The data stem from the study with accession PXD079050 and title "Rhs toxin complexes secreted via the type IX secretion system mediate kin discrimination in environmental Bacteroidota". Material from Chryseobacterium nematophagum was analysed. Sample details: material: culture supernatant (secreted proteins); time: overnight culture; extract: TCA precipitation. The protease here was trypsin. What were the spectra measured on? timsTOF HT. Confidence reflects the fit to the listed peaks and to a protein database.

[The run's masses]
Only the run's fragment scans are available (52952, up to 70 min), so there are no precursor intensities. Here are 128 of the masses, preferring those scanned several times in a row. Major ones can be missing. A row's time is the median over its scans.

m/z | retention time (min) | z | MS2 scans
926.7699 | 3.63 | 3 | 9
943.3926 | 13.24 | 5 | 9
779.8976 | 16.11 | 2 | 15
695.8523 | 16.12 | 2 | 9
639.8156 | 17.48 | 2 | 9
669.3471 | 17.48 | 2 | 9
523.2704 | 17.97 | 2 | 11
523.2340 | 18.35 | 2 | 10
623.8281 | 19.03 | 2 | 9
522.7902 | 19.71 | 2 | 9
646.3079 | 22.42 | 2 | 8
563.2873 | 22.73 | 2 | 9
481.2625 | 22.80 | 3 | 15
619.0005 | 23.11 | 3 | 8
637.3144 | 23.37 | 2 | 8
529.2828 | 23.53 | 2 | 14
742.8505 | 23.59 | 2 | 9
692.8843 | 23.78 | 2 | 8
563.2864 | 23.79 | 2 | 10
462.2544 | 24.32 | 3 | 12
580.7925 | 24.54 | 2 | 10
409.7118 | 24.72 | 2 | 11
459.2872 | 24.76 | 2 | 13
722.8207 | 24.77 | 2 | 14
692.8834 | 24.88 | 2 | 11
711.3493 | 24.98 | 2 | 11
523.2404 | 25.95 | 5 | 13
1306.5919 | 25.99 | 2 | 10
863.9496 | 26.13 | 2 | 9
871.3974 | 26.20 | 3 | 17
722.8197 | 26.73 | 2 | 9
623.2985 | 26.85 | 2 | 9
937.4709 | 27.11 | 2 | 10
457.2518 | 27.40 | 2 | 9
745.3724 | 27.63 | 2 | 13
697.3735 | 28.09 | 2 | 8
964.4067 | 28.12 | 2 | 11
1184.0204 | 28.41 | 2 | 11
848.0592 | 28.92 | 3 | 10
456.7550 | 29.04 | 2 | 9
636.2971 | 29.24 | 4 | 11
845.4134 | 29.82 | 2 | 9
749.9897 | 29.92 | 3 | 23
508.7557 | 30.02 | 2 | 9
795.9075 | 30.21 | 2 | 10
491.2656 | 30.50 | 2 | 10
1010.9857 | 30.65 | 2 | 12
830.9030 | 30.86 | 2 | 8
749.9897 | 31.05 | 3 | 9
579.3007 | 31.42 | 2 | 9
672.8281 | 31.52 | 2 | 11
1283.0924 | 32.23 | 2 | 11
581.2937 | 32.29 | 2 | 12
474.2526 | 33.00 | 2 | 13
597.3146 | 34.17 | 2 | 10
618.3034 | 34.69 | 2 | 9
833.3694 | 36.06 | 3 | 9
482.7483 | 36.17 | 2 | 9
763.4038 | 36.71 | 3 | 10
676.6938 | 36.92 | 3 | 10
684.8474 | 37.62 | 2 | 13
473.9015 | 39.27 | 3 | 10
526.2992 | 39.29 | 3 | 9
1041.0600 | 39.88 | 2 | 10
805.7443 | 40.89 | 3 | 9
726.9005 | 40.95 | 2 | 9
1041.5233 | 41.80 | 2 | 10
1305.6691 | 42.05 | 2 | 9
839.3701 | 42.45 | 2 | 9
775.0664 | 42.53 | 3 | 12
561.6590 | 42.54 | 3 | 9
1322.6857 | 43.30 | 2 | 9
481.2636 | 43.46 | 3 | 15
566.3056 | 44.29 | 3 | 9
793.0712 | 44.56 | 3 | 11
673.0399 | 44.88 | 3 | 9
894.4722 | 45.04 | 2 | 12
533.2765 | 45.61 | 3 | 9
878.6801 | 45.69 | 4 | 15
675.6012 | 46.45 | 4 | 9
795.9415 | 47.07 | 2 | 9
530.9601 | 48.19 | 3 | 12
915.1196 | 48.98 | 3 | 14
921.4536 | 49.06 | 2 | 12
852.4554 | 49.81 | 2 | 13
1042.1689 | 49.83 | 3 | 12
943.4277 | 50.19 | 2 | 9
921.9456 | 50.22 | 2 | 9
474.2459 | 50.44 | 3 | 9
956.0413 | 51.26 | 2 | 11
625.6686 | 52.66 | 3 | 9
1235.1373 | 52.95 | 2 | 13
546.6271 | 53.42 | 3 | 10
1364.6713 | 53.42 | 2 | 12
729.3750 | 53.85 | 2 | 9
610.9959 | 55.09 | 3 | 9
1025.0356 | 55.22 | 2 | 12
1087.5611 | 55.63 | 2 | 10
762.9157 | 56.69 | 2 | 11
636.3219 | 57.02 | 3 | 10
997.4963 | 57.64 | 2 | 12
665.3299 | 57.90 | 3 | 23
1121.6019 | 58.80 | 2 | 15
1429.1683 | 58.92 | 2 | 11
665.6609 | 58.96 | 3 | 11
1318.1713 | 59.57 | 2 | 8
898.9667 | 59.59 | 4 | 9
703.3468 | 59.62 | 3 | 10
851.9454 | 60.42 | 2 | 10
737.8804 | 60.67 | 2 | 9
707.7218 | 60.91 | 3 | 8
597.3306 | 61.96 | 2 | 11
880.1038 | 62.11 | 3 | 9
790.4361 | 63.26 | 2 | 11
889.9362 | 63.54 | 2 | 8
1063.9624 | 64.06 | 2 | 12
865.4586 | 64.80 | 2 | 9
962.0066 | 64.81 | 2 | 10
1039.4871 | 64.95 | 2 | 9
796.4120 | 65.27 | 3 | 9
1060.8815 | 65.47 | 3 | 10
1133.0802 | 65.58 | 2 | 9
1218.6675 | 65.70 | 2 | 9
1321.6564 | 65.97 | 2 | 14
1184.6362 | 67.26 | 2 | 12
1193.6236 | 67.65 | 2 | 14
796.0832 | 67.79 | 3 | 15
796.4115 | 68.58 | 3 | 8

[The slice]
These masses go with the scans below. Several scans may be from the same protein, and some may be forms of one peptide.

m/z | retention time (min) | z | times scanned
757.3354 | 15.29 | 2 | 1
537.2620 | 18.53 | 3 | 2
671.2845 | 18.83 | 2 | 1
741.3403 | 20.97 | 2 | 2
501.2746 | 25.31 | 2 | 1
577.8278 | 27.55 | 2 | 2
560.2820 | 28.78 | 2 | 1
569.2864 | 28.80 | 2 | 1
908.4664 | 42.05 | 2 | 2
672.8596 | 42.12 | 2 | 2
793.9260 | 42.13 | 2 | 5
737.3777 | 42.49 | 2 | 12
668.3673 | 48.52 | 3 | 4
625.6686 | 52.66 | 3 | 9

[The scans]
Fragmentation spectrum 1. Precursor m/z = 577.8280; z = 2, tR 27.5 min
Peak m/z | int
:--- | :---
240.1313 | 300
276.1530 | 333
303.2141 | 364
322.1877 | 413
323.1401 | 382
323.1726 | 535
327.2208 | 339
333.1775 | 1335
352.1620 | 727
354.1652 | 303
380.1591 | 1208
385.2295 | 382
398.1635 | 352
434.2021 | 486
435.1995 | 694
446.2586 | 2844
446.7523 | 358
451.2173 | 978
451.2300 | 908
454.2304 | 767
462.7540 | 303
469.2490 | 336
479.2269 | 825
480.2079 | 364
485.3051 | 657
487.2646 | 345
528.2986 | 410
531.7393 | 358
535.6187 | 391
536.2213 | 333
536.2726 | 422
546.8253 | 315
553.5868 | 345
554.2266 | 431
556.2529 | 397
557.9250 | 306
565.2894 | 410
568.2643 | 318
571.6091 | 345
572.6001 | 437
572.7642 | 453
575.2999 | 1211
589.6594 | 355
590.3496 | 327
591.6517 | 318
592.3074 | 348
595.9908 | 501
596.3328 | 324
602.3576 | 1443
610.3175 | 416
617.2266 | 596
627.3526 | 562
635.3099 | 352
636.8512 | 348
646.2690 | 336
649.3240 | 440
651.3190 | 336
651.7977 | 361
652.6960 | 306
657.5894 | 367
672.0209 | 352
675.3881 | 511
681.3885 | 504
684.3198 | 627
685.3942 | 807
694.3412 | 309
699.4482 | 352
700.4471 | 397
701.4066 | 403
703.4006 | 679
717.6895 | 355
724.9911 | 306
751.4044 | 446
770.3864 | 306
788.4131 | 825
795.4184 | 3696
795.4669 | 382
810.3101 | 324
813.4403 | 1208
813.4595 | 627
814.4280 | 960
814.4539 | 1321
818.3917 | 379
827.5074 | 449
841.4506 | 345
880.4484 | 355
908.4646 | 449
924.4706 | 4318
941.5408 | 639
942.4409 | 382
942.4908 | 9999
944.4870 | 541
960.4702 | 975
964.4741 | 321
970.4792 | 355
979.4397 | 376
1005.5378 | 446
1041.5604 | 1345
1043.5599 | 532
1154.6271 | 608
Putative peptide: LVE[-18.0106]QTGVIGEK
Confidence: 80%
Other contenders: LVEQT[-18.0106]GVIGEK 5%
These differ only in where the modification sits.
From: Elongation factor Ts (tsf, A0A3M7L7Q4)
Fragment assignments under the best match: 276.1530 is y2, 333.1775 is y3, 446.2586 is y4, 602.3576 is y6, 703.4006 is y7, 942.4908 is y9, 1041.5604 is y10, 610.3175 is b6, 528.2986 is y5-NH3, 685.3942 is y7-H2O, 813.4403 is y8-H2O, 814.4280 is y8-NH3, 924.4706 is y9-H2O, 536.2726 is b5-NH3, 592.3074 is b6-H2O

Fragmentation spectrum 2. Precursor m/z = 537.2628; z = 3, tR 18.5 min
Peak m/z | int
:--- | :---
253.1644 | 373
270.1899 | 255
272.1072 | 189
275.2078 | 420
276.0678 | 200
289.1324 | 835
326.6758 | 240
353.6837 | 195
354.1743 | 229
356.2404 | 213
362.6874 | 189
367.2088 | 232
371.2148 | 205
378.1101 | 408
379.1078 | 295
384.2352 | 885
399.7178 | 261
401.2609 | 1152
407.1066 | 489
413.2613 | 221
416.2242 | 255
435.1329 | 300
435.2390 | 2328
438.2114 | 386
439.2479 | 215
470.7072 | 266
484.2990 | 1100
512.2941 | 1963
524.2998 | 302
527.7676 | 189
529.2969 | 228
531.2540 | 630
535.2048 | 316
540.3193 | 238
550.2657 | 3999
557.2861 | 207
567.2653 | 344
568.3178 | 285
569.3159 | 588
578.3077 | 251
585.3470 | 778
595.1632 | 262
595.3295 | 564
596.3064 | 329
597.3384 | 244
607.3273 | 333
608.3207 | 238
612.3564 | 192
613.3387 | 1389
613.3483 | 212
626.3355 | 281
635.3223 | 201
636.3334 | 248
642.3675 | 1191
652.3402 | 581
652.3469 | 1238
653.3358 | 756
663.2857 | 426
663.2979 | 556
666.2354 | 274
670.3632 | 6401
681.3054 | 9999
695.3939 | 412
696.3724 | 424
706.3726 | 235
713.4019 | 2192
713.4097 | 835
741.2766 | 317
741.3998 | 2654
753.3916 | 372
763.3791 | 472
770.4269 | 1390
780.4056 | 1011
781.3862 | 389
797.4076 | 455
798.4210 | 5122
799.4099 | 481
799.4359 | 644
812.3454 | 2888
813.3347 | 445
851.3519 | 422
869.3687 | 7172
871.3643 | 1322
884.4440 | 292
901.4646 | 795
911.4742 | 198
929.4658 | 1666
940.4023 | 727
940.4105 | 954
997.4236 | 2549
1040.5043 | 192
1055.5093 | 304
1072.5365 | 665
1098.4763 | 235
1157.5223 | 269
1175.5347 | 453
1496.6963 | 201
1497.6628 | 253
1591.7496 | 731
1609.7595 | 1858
Putative peptide: LRNQTGAGMMDC[+57.0215]KK
Confidence: 99%
From: Elongation factor Ts (tsf, A0A3M7L7Q4)
Fragment assignments: 275.2078 is y2, 435.2390 is y3, 550.2657 is y4, 681.3054 is y5, 812.3454 is y6, 869.3687 is y7, 940.4023 is y8, 470.7072 is y8++, 997.4236 is y9, 1098.4763 is y10, 270.1899 is b2, 384.2352 is b3, 512.2941 is b4, 613.3387 is b5, 670.3632 is b6, 741.3998 is b7, 798.4210 is b8, 399.7178 is b8++, 929.4658 is b9, 1175.5347 is b11, 663.2979 is y5-H2O, 851.3519 is y7-H2O, 253.1644 is b2-NH3, 367.2088 is b3-NH3, 595.3295 is b5-H2O, 652.3469 is b6-H2O, 653.3358 is b6-NH3, 362.6874 is b7-NH3++, 780.4056 is b8-H2O, 1157.5223 is b11-H2O, 356.2404 is a3, 484.2990 is a4, 585.3470 is a5, 642.3675 is a6, 713.4019 is a7, 770.4269 is a8, 901.4646 is a9, 531.2540 is parent-H2O+++, 1609.7595 is parent, 289.1324 is C[+57.0215]K internal, 407.1066 is MDC[+57.0215] internal

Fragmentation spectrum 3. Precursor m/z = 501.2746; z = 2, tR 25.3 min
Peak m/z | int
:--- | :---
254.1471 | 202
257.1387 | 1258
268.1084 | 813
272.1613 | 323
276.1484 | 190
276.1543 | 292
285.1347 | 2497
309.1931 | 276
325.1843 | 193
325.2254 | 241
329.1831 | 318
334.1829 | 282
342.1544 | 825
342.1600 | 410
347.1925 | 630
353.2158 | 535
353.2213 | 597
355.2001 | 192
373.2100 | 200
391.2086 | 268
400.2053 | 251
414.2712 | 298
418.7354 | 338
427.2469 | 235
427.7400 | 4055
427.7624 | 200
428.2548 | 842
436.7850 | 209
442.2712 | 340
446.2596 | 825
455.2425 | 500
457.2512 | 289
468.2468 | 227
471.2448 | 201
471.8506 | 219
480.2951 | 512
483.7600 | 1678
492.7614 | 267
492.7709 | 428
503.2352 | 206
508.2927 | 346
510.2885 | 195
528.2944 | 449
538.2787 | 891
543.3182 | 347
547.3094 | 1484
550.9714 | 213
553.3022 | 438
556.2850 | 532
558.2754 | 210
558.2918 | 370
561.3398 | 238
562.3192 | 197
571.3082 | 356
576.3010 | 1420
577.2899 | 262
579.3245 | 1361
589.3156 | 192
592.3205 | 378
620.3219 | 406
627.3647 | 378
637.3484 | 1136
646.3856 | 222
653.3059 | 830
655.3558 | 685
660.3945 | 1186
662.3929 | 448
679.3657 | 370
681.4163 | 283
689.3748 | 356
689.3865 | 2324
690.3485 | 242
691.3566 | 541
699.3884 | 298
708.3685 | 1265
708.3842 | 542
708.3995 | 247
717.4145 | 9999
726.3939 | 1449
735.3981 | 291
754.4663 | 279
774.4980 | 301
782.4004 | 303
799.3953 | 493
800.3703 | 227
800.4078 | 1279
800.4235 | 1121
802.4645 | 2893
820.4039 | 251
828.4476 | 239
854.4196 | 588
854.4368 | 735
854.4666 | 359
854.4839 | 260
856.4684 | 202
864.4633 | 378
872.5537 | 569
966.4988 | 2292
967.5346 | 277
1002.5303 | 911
Putative peptide: FHGITVAEK
Confidence: 99%
From: Elongation factor Ts (tsf, A0A3M7L7Q4)
Fragment assignments: 276.1543 is y2, 347.1925 is y3, 446.2596 is y4, 547.3094 is y5, 660.3945 is y6, 717.4145 is y7, 854.4666 is y8, 427.7400 is y8++, 285.1347 is b2, 342.1544 is b3, 455.2425 is b4, 556.2850 is b5, 655.3558 is b6, 726.3939 is b7, 329.1831 is y3-H2O, 428.2548 is y4-H2O, 418.7354 is y8-H2O++, 538.2787 is b5-H2O, 637.3484 is b6-H2O, 708.3842 is b7-H2O, 257.1387 is a2, 427.2469 is a4, 528.2944 is a5, 627.3647 is a6, 492.7614 is parent-NH3++, 272.1613 is GIT internal

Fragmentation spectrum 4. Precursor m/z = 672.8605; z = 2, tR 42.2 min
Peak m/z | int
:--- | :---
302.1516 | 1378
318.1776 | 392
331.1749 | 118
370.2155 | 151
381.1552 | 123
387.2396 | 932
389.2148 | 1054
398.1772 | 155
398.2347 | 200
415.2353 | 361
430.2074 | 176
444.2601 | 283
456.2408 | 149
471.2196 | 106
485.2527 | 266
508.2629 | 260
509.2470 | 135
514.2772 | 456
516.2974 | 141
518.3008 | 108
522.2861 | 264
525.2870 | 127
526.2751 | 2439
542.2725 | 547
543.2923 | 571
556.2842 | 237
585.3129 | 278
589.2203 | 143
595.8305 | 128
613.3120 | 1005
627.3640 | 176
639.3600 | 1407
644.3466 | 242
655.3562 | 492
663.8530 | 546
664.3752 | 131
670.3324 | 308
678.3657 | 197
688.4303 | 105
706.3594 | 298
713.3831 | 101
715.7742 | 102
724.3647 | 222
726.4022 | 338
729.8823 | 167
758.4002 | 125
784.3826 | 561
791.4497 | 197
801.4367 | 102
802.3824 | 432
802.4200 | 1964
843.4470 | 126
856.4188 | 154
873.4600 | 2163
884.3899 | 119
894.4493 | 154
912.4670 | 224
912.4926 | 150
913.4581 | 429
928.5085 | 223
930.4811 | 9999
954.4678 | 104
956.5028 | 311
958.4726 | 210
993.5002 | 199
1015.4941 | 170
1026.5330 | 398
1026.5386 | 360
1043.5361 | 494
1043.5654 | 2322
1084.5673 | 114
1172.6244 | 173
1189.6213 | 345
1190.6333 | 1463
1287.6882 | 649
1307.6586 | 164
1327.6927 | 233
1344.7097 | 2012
Putative peptide: GPFLGAYIHAGNK
Confidence: 99%
From: Elongation factor Ts (tsf, A0A3M7L7Q4)
Fragment assignments: 318.1776 is y3, 389.2148 is y4, 526.2751 is y5, 639.3600 is y6, 802.4200 is y7, 873.4600 is y8, 930.4811 is y9, 1043.5654 is y10, 522.2861 is y10++, 1190.6333 is y11, 1287.6882 is y12, 644.3466 is y12++, 302.1516 is b3, 415.2353 is b4, 543.2923 is b6, 706.3594 is b7, 956.5028 is b9, 514.2772 is b10++, 1084.5673 is b11, 509.2470 is y5-NH3, 913.4581 is y9-NH3, 1026.5386 is y10-NH3, 525.2870 is b6-H2O, 801.4367 is b8-H2O, 387.2396 is a4, 678.3657 is a7, 928.5085 is a9, 663.8530 is parent-H2O++, 1344.7097 is parent, 485.2527 is AYIH internal

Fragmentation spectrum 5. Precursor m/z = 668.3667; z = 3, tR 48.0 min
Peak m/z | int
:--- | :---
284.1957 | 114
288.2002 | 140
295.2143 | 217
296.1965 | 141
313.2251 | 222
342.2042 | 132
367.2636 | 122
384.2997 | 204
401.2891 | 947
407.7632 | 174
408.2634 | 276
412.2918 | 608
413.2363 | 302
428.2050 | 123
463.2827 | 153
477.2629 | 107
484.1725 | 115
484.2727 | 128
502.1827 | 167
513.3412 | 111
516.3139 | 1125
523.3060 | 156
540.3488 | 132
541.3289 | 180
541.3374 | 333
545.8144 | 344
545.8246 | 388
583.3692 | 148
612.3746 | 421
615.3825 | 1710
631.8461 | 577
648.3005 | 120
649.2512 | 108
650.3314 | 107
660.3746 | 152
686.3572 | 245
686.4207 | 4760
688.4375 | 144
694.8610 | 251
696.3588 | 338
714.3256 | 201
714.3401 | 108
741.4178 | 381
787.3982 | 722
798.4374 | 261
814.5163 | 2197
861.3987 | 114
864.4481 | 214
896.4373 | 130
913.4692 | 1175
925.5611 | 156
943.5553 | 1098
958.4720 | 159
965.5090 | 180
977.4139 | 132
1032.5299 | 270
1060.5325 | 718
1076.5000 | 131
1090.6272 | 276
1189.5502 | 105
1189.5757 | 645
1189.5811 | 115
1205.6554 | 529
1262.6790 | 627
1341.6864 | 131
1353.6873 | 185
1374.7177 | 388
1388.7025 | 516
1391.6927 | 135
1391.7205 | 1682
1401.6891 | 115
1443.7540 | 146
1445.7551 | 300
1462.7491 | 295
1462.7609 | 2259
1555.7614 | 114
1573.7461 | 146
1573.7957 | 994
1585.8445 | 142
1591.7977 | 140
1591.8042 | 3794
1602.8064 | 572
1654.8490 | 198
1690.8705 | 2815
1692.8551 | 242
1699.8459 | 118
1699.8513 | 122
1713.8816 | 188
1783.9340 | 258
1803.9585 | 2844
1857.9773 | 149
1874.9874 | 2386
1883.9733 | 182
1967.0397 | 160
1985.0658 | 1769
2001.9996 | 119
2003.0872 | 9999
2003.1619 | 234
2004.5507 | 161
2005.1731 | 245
Putative peptide: KALVEAEGDFEKAVDILR
Confidence: 99%
From: Elongation factor Ts (tsf, A0A3M7L7Q4)
Fragment assignments: 288.2002 is y2, 401.2891 is y3, 516.3139 is y4, 615.3825 is y5, 686.4207 is y6, 814.5163 is y7, 407.7632 is y7++, 943.5553 is y8, 1090.6272 is y9, 545.8144 is y9++, 1205.6554 is y10, 1262.6790 is y11, 631.8461 is y11++, 1391.7205 is y12, 696.3588 is y12++, 1462.7491 is y13, 1591.7977 is y14, 1690.8705 is y15, 1803.9585 is y16, 1874.9874 is y17, 313.2251 is b3, 412.2918 is b4, 541.3374 is b5, 612.3746 is b6, 741.4178 is b7, 798.4374 is b8, 913.4692 is b9, 1060.5325 is b10, 1189.5757 is b11, 1388.7025 is b13, 694.8610 is b13++, 1602.8064 is b15, 925.5611 is y8-H2O, 463.2827 is y8-H2O++, 1573.7957 is y14-H2O, 787.3982 is y14-H2O++, 1857.9773 is y17-NH3, 295.2143 is b3-H2O, 296.1965 is b3-NH3, 896.4373 is b9-NH3, 650.3314 is b12-H2O++, 384.2997 is a4, 513.3412 is a5, 2003.0872 is parent, 284.1957 is ALV internal, 342.2042 is LVE internal

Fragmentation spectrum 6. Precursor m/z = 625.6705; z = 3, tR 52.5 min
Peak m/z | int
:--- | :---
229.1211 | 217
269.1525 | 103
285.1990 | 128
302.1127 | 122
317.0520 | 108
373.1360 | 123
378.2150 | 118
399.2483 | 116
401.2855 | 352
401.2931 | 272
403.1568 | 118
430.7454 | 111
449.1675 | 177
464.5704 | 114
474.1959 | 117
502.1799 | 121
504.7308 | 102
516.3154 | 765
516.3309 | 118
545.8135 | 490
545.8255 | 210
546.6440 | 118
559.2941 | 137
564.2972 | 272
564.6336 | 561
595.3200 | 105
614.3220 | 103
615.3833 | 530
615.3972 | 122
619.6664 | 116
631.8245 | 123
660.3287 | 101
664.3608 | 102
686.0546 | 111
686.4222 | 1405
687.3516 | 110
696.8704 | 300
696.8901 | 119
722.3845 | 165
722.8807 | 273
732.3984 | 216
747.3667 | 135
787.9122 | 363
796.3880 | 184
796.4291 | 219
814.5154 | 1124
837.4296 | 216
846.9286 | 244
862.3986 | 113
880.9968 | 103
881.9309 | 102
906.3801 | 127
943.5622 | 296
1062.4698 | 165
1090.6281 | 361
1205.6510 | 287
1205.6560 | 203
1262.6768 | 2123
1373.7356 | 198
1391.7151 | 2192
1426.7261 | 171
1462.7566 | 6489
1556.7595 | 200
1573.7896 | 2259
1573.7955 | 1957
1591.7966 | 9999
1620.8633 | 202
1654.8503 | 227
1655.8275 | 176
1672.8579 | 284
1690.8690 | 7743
Against scan 5, the neutral mass is about 128.09 Da lighter. Recurring here: scan 5's y9, y9++, y10, y11, y12, y13, y14 and y15.
Putative peptide: ALVEAEGDFEKAVDILR
Confidence: 99%
From: Elongation factor Ts (tsf, A0A3M7L7Q4)
Fragment assignments: 401.2855 is y3, 516.3154 is y4, 615.3833 is y5, 686.4222 is y6, 814.5154 is y7, 943.5622 is y8, 1090.6281 is y9, 545.8135 is y9++, 1205.6510 is y10, 1262.6768 is y11, 1391.7151 is y12, 1462.7566 is y13, 1591.7966 is y14, 1690.8690 is y15, 564.2972 is y15+++, 399.2483 is y7-NH3++, 687.3516 is y12-H2O++, 722.8807 is y13-H2O++, 1573.7896 is y14-H2O, 1672.8579 is y15-H2O, 837.4296 is y15-NH3++, 619.6664 is parent-H2O+++, 373.1360 is AEGD internal, 449.1675 is EGDF internal

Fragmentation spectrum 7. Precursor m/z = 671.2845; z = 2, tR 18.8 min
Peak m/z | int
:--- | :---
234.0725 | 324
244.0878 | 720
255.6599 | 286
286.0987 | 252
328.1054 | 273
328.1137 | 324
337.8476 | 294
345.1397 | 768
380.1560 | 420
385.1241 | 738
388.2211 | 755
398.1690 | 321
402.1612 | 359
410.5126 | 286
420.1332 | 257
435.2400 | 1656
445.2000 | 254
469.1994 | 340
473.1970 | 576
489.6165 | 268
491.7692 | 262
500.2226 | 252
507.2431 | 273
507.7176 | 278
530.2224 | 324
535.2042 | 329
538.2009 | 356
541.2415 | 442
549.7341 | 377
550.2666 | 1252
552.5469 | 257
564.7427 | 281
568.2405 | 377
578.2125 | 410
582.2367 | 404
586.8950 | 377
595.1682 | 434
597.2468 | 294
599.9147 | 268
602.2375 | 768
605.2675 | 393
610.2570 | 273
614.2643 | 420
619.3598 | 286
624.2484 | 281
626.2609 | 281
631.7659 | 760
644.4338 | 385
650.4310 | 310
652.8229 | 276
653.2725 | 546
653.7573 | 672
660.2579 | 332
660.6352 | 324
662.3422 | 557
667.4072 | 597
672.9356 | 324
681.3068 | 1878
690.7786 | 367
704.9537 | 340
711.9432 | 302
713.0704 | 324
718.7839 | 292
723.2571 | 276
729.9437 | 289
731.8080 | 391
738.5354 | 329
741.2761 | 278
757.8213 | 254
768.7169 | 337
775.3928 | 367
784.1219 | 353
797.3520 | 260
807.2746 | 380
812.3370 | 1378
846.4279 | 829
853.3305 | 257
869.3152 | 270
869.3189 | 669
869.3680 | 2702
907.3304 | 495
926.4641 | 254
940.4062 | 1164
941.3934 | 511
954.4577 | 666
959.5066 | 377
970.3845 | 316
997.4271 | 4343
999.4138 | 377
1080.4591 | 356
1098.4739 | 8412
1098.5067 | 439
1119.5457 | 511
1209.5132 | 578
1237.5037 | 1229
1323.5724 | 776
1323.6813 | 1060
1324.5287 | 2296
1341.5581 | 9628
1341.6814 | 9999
Against scan 2, this peptide measures about 268.21 Da lighter. The peaks in common include that scan's y3, y4, y5, y6, y7, y8, y9 and y10. Shifted by that mass: that scan's b6 to 402.1612 (b4 here), b7 to 473.1970 (b5 here), b8 to 530.2224 (b6 here), b11 to 907.3304 (b9 here).
Putative peptide: NQ[+0.9840]TGAGMMDC[+57.0215]KK
Confidence: 95%
From: Elongation factor Ts (tsf, A0A3M7L7Q4)
Fragment assignments: 435.2400 is y3, 550.2666 is y4, 681.3068 is y5, 812.3370 is y6, 869.3680 is y7, 940.4062 is y8, 997.4271 is y9, 1098.4739 is y10, 549.7341 is y10++, 614.2643 is y11++, 345.1397 is b3, 402.1612 is b4, 473.1970 is b5, 530.2224 is b6, 907.3304 is b9, 398.1690 is y6-NH3++, 1080.4591 is y10-H2O, 1209.5132 is y11-H2O, 605.2675 is y11-H2O++, 328.1137 is b3-NH3, 1341.5581 is parent, 535.2042 is MDC[+57.0215]K internal

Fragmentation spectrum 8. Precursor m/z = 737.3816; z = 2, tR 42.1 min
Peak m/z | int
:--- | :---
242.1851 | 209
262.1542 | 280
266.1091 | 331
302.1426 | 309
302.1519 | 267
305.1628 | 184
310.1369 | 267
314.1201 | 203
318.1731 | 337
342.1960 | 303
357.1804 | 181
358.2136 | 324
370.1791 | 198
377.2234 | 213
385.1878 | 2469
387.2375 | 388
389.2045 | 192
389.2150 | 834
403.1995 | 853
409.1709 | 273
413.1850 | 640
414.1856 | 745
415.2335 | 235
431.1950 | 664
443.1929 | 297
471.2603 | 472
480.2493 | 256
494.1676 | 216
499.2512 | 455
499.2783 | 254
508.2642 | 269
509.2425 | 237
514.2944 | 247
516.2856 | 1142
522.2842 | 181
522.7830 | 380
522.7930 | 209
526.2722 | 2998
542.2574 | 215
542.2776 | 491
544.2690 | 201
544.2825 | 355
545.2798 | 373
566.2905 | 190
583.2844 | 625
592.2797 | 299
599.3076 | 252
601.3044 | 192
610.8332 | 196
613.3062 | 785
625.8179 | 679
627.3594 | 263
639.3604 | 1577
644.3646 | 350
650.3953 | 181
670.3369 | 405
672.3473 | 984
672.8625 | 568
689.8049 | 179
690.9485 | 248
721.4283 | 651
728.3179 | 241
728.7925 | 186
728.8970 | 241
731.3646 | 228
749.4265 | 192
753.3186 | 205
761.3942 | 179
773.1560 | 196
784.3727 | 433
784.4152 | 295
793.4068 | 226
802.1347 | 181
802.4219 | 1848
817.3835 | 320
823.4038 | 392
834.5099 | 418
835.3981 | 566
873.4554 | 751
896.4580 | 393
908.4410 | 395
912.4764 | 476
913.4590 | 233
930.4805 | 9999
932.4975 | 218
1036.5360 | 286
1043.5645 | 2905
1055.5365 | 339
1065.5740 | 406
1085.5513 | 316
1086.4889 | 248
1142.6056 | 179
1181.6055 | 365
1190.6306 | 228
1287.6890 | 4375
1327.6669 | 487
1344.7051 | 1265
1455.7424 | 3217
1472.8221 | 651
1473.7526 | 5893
Relative to scan 4, the neutral mass is about 129.04 Da heavier. The peaks in common include scan 4's y6, y7, y8, y9, y10, y10++, y11 and y12. Shifted by that mass: that scan's b3 to 431.1950 (b4 here), b4 to 544.2825 (b5 here), b6 to 672.3473 (b7 here), b7 to 835.3981 (b8 here), b9 to 1085.5513 (b10 here).
Putative peptide: EGPFLGAYIHAGNK
Confidence: 99%
From: Elongation factor Ts (tsf, A0A3M7L7Q4)
Fragment assignments: 318.1731 is y3, 389.2150 is y4, 526.2722 is y5, 639.3604 is y6, 802.4219 is y7, 873.4554 is y8, 930.4805 is y9, 1043.5645 is y10, 522.2842 is y10++, 1190.6306 is y11, 1287.6890 is y12, 1344.7051 is y13, 672.8625 is y13++, 431.1950 is b4, 544.2825 is b5, 601.3044 is b6, 672.3473 is b7, 835.3981 is b8, 1085.5513 is b10, 1327.6669 is b13, 509.2425 is y5-NH3, 913.4590 is y9-NH3, 266.1091 is b3-H2O, 413.1850 is b4-H2O, 583.2844 is b6-H2O, 817.3835 is b8-H2O, 403.1995 is a4, 516.2856 is a5, 1473.7526 is parent, 302.1519 is GPF internal, 358.2136 is PFL internal, 415.2335 is GPFL internal

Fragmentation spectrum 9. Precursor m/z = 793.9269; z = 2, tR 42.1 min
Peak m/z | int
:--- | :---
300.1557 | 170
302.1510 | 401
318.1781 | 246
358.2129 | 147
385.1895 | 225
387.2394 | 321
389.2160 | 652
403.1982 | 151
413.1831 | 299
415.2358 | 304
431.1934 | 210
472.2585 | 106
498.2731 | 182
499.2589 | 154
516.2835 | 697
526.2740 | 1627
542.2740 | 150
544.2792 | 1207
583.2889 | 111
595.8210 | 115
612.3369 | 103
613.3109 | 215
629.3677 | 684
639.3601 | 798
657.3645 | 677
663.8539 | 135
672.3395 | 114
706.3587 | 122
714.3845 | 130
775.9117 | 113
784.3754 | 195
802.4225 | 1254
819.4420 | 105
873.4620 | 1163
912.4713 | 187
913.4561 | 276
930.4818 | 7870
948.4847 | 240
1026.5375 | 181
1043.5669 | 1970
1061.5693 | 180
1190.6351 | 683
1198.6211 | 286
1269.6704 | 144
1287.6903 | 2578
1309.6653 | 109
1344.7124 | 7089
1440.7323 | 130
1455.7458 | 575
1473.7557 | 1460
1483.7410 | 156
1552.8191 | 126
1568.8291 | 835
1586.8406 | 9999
Against scan 8, the neutral mass is about 113.09 Da heavier. Shared peaks include scan 8's y6, y7, y8, y9, y10, y11, y12 and y13. Shifted by that mass: that scan's b4 to 544.2792 (b5 here), b5 to 657.3645 (b6 here), b6 to 714.3845 (b7 here), b8 to 948.4847 (b9 here), b10 to 1198.6211 (b11 here).
Putative peptide: IEGPFLGAYIHAGNK
Confidence: 99%
From: Elongation factor Ts (tsf, A0A3M7L7Q4)
Fragment assignments: 318.1781 is y3, 389.2160 is y4, 526.2740 is y5, 639.3601 is y6, 802.4225 is y7, 873.4620 is y8, 930.4818 is y9, 1043.5669 is y10, 1190.6351 is y11, 595.8210 is y11++, 1287.6903 is y12, 1344.7124 is y13, 1473.7557 is y14, 300.1557 is b3, 544.2792 is b5, 657.3645 is b6, 714.3845 is b7, 948.4847 is b9, 1061.5693 is b10, 1198.6211 is b11, 1269.6704 is b12, 663.8539 is b13++, 1440.7323 is b14, 913.4561 is y9-NH3, 1026.5375 is y10-NH3, 1455.7458 is y14-H2O, 516.2835 is a5, 629.3677 is a6, 1586.8406 is parent, 302.1510 is GPF internal, 358.2129 is PFL internal, 415.2358 is GPFL internal, 431.1934 is EGPF internal

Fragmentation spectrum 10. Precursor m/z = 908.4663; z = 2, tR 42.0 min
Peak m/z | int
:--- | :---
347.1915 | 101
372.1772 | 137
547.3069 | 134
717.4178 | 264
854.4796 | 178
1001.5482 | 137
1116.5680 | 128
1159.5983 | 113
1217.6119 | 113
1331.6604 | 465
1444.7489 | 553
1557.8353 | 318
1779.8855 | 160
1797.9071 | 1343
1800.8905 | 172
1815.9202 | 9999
Relative to scan 3, this peptide measures about 814.38 Da heavier. Shared peaks include that scan's y3, y5, y7 and y8.
Putative peptide: EELLNTDFHGITVAEK
Confidence: 99%
From: Elongation factor Ts (tsf, A0A3M7L7Q4)
Fragment assignments: 347.1915 is y3, 547.3069 is y5, 717.4178 is y7, 854.4796 is y8, 1001.5482 is y9, 1116.5680 is y10, 1217.6119 is y11, 1331.6604 is y12, 1444.7489 is y13, 1557.8353 is y14, 372.1772 is b3, 1815.9202 is parent

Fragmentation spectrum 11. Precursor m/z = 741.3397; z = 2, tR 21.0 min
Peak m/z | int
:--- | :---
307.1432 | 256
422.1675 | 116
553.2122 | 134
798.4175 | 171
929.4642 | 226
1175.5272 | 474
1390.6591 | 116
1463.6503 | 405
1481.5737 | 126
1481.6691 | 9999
Relative to scan 2, this peptide measures about 128.10 Da lighter. The peaks in common include that scan's b8, b9 and b11. Shifted by that mass: scan 2's y3 to 307.1432 (y2 here), y4 to 422.1675 (y3 here), y5 to 553.2122 (y4 here).
Putative peptide: LRNQTGAGMMDC[+57.0215]K
Confidence: 90%
From: Elongation factor Ts (tsf, A0A3M7L7Q4)
Fragment assignments: 307.1432 is y2, 422.1675 is y3, 553.2122 is y4, 798.4175 is b8, 929.4642 is b9, 1175.5272 is b11, 1481.6691 is parent

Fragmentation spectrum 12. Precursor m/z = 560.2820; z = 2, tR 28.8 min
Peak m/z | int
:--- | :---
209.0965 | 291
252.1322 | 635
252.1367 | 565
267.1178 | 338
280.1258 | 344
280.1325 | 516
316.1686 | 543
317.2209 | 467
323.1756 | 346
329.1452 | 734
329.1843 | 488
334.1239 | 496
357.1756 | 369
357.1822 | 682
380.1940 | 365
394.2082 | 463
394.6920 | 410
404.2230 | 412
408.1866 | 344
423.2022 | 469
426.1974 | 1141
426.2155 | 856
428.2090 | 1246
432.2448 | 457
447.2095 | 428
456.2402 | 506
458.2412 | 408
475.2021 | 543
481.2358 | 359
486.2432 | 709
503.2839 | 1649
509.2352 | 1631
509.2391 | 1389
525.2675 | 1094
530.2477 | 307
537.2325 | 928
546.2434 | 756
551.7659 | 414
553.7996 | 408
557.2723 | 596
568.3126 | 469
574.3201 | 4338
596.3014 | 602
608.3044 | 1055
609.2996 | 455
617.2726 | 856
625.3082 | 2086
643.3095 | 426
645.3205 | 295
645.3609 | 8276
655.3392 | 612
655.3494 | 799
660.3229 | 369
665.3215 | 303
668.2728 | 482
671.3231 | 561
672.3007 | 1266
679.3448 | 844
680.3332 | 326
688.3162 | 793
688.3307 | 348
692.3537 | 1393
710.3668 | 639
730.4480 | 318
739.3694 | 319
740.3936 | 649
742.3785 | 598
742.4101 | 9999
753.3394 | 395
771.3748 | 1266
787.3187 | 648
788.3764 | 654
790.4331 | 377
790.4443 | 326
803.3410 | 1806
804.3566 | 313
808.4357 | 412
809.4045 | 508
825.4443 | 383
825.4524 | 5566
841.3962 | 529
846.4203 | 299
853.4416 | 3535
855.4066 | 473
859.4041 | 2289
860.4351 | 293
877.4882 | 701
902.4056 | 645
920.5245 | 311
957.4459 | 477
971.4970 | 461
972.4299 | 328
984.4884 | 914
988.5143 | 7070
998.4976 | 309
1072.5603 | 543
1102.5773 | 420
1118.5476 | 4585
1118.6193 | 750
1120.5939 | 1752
Putative peptide: MYT[-18.0106]PAAADVAK
Confidence: 90%
From: Elongation factor Ts (tsf, A0A3M7L7Q4)
Fragment assignments: 317.2209 is y3, 432.2448 is y4, 503.2839 is y5, 574.3201 is y6, 645.3609 is y7, 323.1756 is y7++, 742.4101 is y8, 825.4443 is y9, 988.5143 is y10, 475.2021 is b4, 546.2434 is b5, 617.2726 is b6, 688.3162 is b7, 803.3410 is b8, 902.4056 is b9, 808.4357 is y9-NH3, 404.2230 is y9-H2O++, 971.4970 is y10-NH3, 486.2432 is y10-NH3++, 267.1178 is a2, 447.2095 is a4, 660.3229 is a7, 551.7659 is parent-NH3++, 252.1367 is T[-18.0106]PA internal, 329.1452 is AAAD internal, 357.1756 is AADV internal, 426.1974 is PAAAD internal, 525.2675 is PAAADV internal

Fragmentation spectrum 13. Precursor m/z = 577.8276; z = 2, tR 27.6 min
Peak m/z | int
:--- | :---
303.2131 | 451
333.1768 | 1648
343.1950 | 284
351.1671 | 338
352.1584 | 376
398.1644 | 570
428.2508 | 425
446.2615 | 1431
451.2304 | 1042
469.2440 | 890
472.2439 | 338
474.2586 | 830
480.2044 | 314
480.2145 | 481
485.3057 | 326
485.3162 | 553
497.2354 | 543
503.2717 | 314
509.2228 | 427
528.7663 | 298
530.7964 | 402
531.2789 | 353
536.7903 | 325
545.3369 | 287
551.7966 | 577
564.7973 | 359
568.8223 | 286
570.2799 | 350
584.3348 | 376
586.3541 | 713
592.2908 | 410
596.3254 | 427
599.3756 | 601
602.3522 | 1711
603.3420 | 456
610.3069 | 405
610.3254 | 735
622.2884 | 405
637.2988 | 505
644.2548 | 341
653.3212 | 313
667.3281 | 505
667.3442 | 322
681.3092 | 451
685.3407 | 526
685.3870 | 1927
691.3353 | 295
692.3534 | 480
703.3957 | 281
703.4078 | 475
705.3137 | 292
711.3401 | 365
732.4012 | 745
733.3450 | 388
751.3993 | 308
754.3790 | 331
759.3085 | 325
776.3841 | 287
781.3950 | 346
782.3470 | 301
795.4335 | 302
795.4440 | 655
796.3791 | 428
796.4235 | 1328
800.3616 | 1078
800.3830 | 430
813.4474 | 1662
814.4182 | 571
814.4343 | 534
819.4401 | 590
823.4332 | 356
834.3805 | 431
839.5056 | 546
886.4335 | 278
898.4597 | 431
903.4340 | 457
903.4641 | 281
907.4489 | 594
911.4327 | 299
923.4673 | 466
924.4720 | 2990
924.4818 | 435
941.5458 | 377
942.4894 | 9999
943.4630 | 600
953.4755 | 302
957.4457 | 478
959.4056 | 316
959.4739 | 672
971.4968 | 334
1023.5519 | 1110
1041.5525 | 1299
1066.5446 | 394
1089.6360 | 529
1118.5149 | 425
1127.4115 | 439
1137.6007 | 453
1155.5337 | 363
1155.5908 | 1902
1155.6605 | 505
Putative peptide: LVEQT[-18.0106]GVIGEK
Confidence: 90%
From: Elongation factor Ts (tsf, A0A3M7L7Q4)
Fragment assignments: 333.1768 is y3, 446.2615 is y4, 545.3369 is y5, 602.3522 is y6, 685.3870 is y7, 343.1950 is y7++, 813.4474 is y8, 942.4894 is y9, 1041.5525 is y10, 610.3254 is b6, 428.2508 is y4-H2O, 584.3348 is y6-H2O, 795.4335 is y8-H2O, 796.4235 is y8-NH3, 924.4818 is y9-H2O, 1023.5519 is y10-H2O, 692.3534 is b7-NH3, 568.8223 is parent-H2O++, 398.1644 is EQT[-18.0106]G internal

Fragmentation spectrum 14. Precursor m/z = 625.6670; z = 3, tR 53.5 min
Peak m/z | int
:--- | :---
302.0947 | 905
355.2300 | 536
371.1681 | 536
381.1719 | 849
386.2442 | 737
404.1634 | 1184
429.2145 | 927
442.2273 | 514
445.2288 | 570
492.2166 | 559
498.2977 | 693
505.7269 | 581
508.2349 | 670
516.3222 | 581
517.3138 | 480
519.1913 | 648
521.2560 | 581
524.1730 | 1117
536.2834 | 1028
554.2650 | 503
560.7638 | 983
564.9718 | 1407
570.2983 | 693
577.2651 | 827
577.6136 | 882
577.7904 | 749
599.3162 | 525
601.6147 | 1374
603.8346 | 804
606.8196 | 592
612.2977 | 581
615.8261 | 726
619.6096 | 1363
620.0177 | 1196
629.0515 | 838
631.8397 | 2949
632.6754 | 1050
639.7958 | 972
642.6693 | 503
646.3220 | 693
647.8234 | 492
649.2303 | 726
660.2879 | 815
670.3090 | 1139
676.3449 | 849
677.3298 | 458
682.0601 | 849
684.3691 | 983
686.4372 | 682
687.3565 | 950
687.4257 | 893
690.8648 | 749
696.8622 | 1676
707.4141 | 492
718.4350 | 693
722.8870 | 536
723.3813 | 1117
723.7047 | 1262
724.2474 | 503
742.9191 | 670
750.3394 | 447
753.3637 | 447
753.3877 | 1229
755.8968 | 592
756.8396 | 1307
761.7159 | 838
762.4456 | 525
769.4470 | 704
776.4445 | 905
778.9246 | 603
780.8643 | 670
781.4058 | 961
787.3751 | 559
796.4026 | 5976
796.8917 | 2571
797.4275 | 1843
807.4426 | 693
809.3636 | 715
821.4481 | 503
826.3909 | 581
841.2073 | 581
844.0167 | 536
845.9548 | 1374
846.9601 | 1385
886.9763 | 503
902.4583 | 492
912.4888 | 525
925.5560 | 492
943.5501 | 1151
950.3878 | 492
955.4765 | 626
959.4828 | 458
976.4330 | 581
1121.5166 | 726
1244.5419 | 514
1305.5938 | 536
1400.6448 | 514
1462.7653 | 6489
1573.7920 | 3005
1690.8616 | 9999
Same precursor as scan 6. Shared peaks include scan 6's y4, y8, y13 and y15.
Putative peptide: ALVEAEGDFEKAVDILR
Confidence: 90%
From: Elongation factor Ts (tsf, A0A3M7L7Q4)
Fragment assignments: 516.3222 is y4, 943.5501 is y8, 631.8397 is y11++, 1462.7653 is y13, 796.4026 is y14++, 1690.8616 is y15, 498.2977 is y4-H2O, 925.5560 is y8-H2O, 687.3565 is y12-H2O++, 722.8870 is y13-H2O++, 723.3813 is y13-NH3++, 1573.7920 is y14-H2O

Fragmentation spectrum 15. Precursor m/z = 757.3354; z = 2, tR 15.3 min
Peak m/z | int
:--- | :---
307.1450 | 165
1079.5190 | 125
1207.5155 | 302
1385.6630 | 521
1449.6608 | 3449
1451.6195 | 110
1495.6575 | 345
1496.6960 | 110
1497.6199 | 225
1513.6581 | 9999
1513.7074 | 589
Putative peptide: LRNQTGAGM[+15.9949]M[+15.9949]DC[+57.0215]K
Confidence: 60%
From: Elongation factor Ts (tsf, A0A3M7L7Q4), if the peptide is right
Fragment assignments: 307.1450 is y2, 1207.5155 is b11, 1513.6581 is parent

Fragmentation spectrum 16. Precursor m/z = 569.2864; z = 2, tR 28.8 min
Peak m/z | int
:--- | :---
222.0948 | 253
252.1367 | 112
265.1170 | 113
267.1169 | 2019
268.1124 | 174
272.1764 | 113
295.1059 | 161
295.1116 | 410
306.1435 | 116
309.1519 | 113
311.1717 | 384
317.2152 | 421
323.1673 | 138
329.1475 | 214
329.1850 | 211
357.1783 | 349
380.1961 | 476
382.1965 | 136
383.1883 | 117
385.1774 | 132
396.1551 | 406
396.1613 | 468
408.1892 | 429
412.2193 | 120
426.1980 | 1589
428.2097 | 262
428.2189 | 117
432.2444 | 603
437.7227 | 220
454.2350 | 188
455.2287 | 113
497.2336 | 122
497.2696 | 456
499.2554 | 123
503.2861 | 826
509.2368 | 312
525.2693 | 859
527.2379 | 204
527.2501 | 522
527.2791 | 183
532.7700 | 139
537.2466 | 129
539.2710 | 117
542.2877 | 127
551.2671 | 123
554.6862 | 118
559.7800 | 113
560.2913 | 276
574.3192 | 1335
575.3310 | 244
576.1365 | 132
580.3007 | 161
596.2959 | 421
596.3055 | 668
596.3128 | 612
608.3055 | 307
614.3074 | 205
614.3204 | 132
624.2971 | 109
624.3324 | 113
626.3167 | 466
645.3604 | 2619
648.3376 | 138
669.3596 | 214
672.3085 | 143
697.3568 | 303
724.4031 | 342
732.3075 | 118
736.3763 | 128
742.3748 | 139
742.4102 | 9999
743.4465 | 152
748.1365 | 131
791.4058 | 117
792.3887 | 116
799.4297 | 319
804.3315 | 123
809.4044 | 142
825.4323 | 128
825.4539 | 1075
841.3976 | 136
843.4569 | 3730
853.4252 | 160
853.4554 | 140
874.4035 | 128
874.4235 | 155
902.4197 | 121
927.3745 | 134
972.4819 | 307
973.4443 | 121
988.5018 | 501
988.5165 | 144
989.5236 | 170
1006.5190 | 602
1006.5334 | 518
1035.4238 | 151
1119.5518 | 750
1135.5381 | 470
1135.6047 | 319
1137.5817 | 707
Against scan 12, this peptide measures about 18.01 Da heavier. Shared peaks include that scan's y3, y4, y5, y6, y7 and y8. Moved by the same mass: scan 12's y9 to 843.4569, y10 to 1006.5190.
Putative peptide: MYTPAAADVAK
Confidence: 99%
From: Elongation factor Ts (tsf, A0A3M7L7Q4)
Fragment assignments: 317.2152 is y3, 432.2444 is y4, 503.2861 is y5, 574.3192 is y6, 645.3604 is y7, 742.4102 is y8, 843.4569 is y9, 1006.5190 is y10, 295.1116 is b2, 396.1613 is b3, 724.4031 is y8-H2O, 825.4539 is y9-H2O, 988.5165 is y10-H2O, 902.4197 is b9-H2O, 973.4443 is b10-H2O, 267.1169 is a2, 265.1170 is YT internal, 311.1717 is PAAA internal, 329.1475 is AAAD internal, 357.1783 is AADV internal, 426.1980 is PAAAD internal, 525.2693 is PAAADV internal, 989.5236 is y10-H2O isotope

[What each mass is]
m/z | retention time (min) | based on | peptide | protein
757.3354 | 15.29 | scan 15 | LRNQTGAGM[+15.9949]M[+15.9949]DC[+57.0215]K (uncertain) | tsf, if the peptide is right
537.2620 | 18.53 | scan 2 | LRNQTGAGMMDC[+57.0215]KK | tsf
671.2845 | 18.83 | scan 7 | NQ[+0.9840]TGAGMMDC[+57.0215]KK | tsf
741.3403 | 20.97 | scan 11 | LRNQTGAGMMDC[+57.0215]K | tsf
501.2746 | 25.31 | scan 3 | FHGITVAEK | tsf
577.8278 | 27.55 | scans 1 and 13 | LVEQT[-18.0106]GVIGEK | tsf
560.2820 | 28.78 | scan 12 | MYT[-18.0106]PAAADVAK | tsf
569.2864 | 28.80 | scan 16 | MYTPAAADVAK | tsf
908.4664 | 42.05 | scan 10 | EELLNTDFHGITVAEK | tsf
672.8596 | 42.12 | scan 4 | GPFLGAYIHAGNK | tsf
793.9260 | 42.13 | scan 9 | IEGPFLGAYIHAGNK | tsf
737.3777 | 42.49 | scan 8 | EGPFLGAYIHAGNK | tsf
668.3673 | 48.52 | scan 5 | KALVEAEGDFEKAVDILR | tsf
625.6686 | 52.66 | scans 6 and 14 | ALVEAEGDFEKAVDILR | tsf

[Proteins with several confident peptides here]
- Scans 1, 2, 3, 4, 5, 6, 7, 8, 9, 10, 11, 12, 13, 14 and 16: 12 peptides of Elongation factor Ts (tsf, A0A3M7L7Q4). These scans cover residues 1-42, 109-135 and 144-158 of its 273 residues. Scan 15 may belong here too.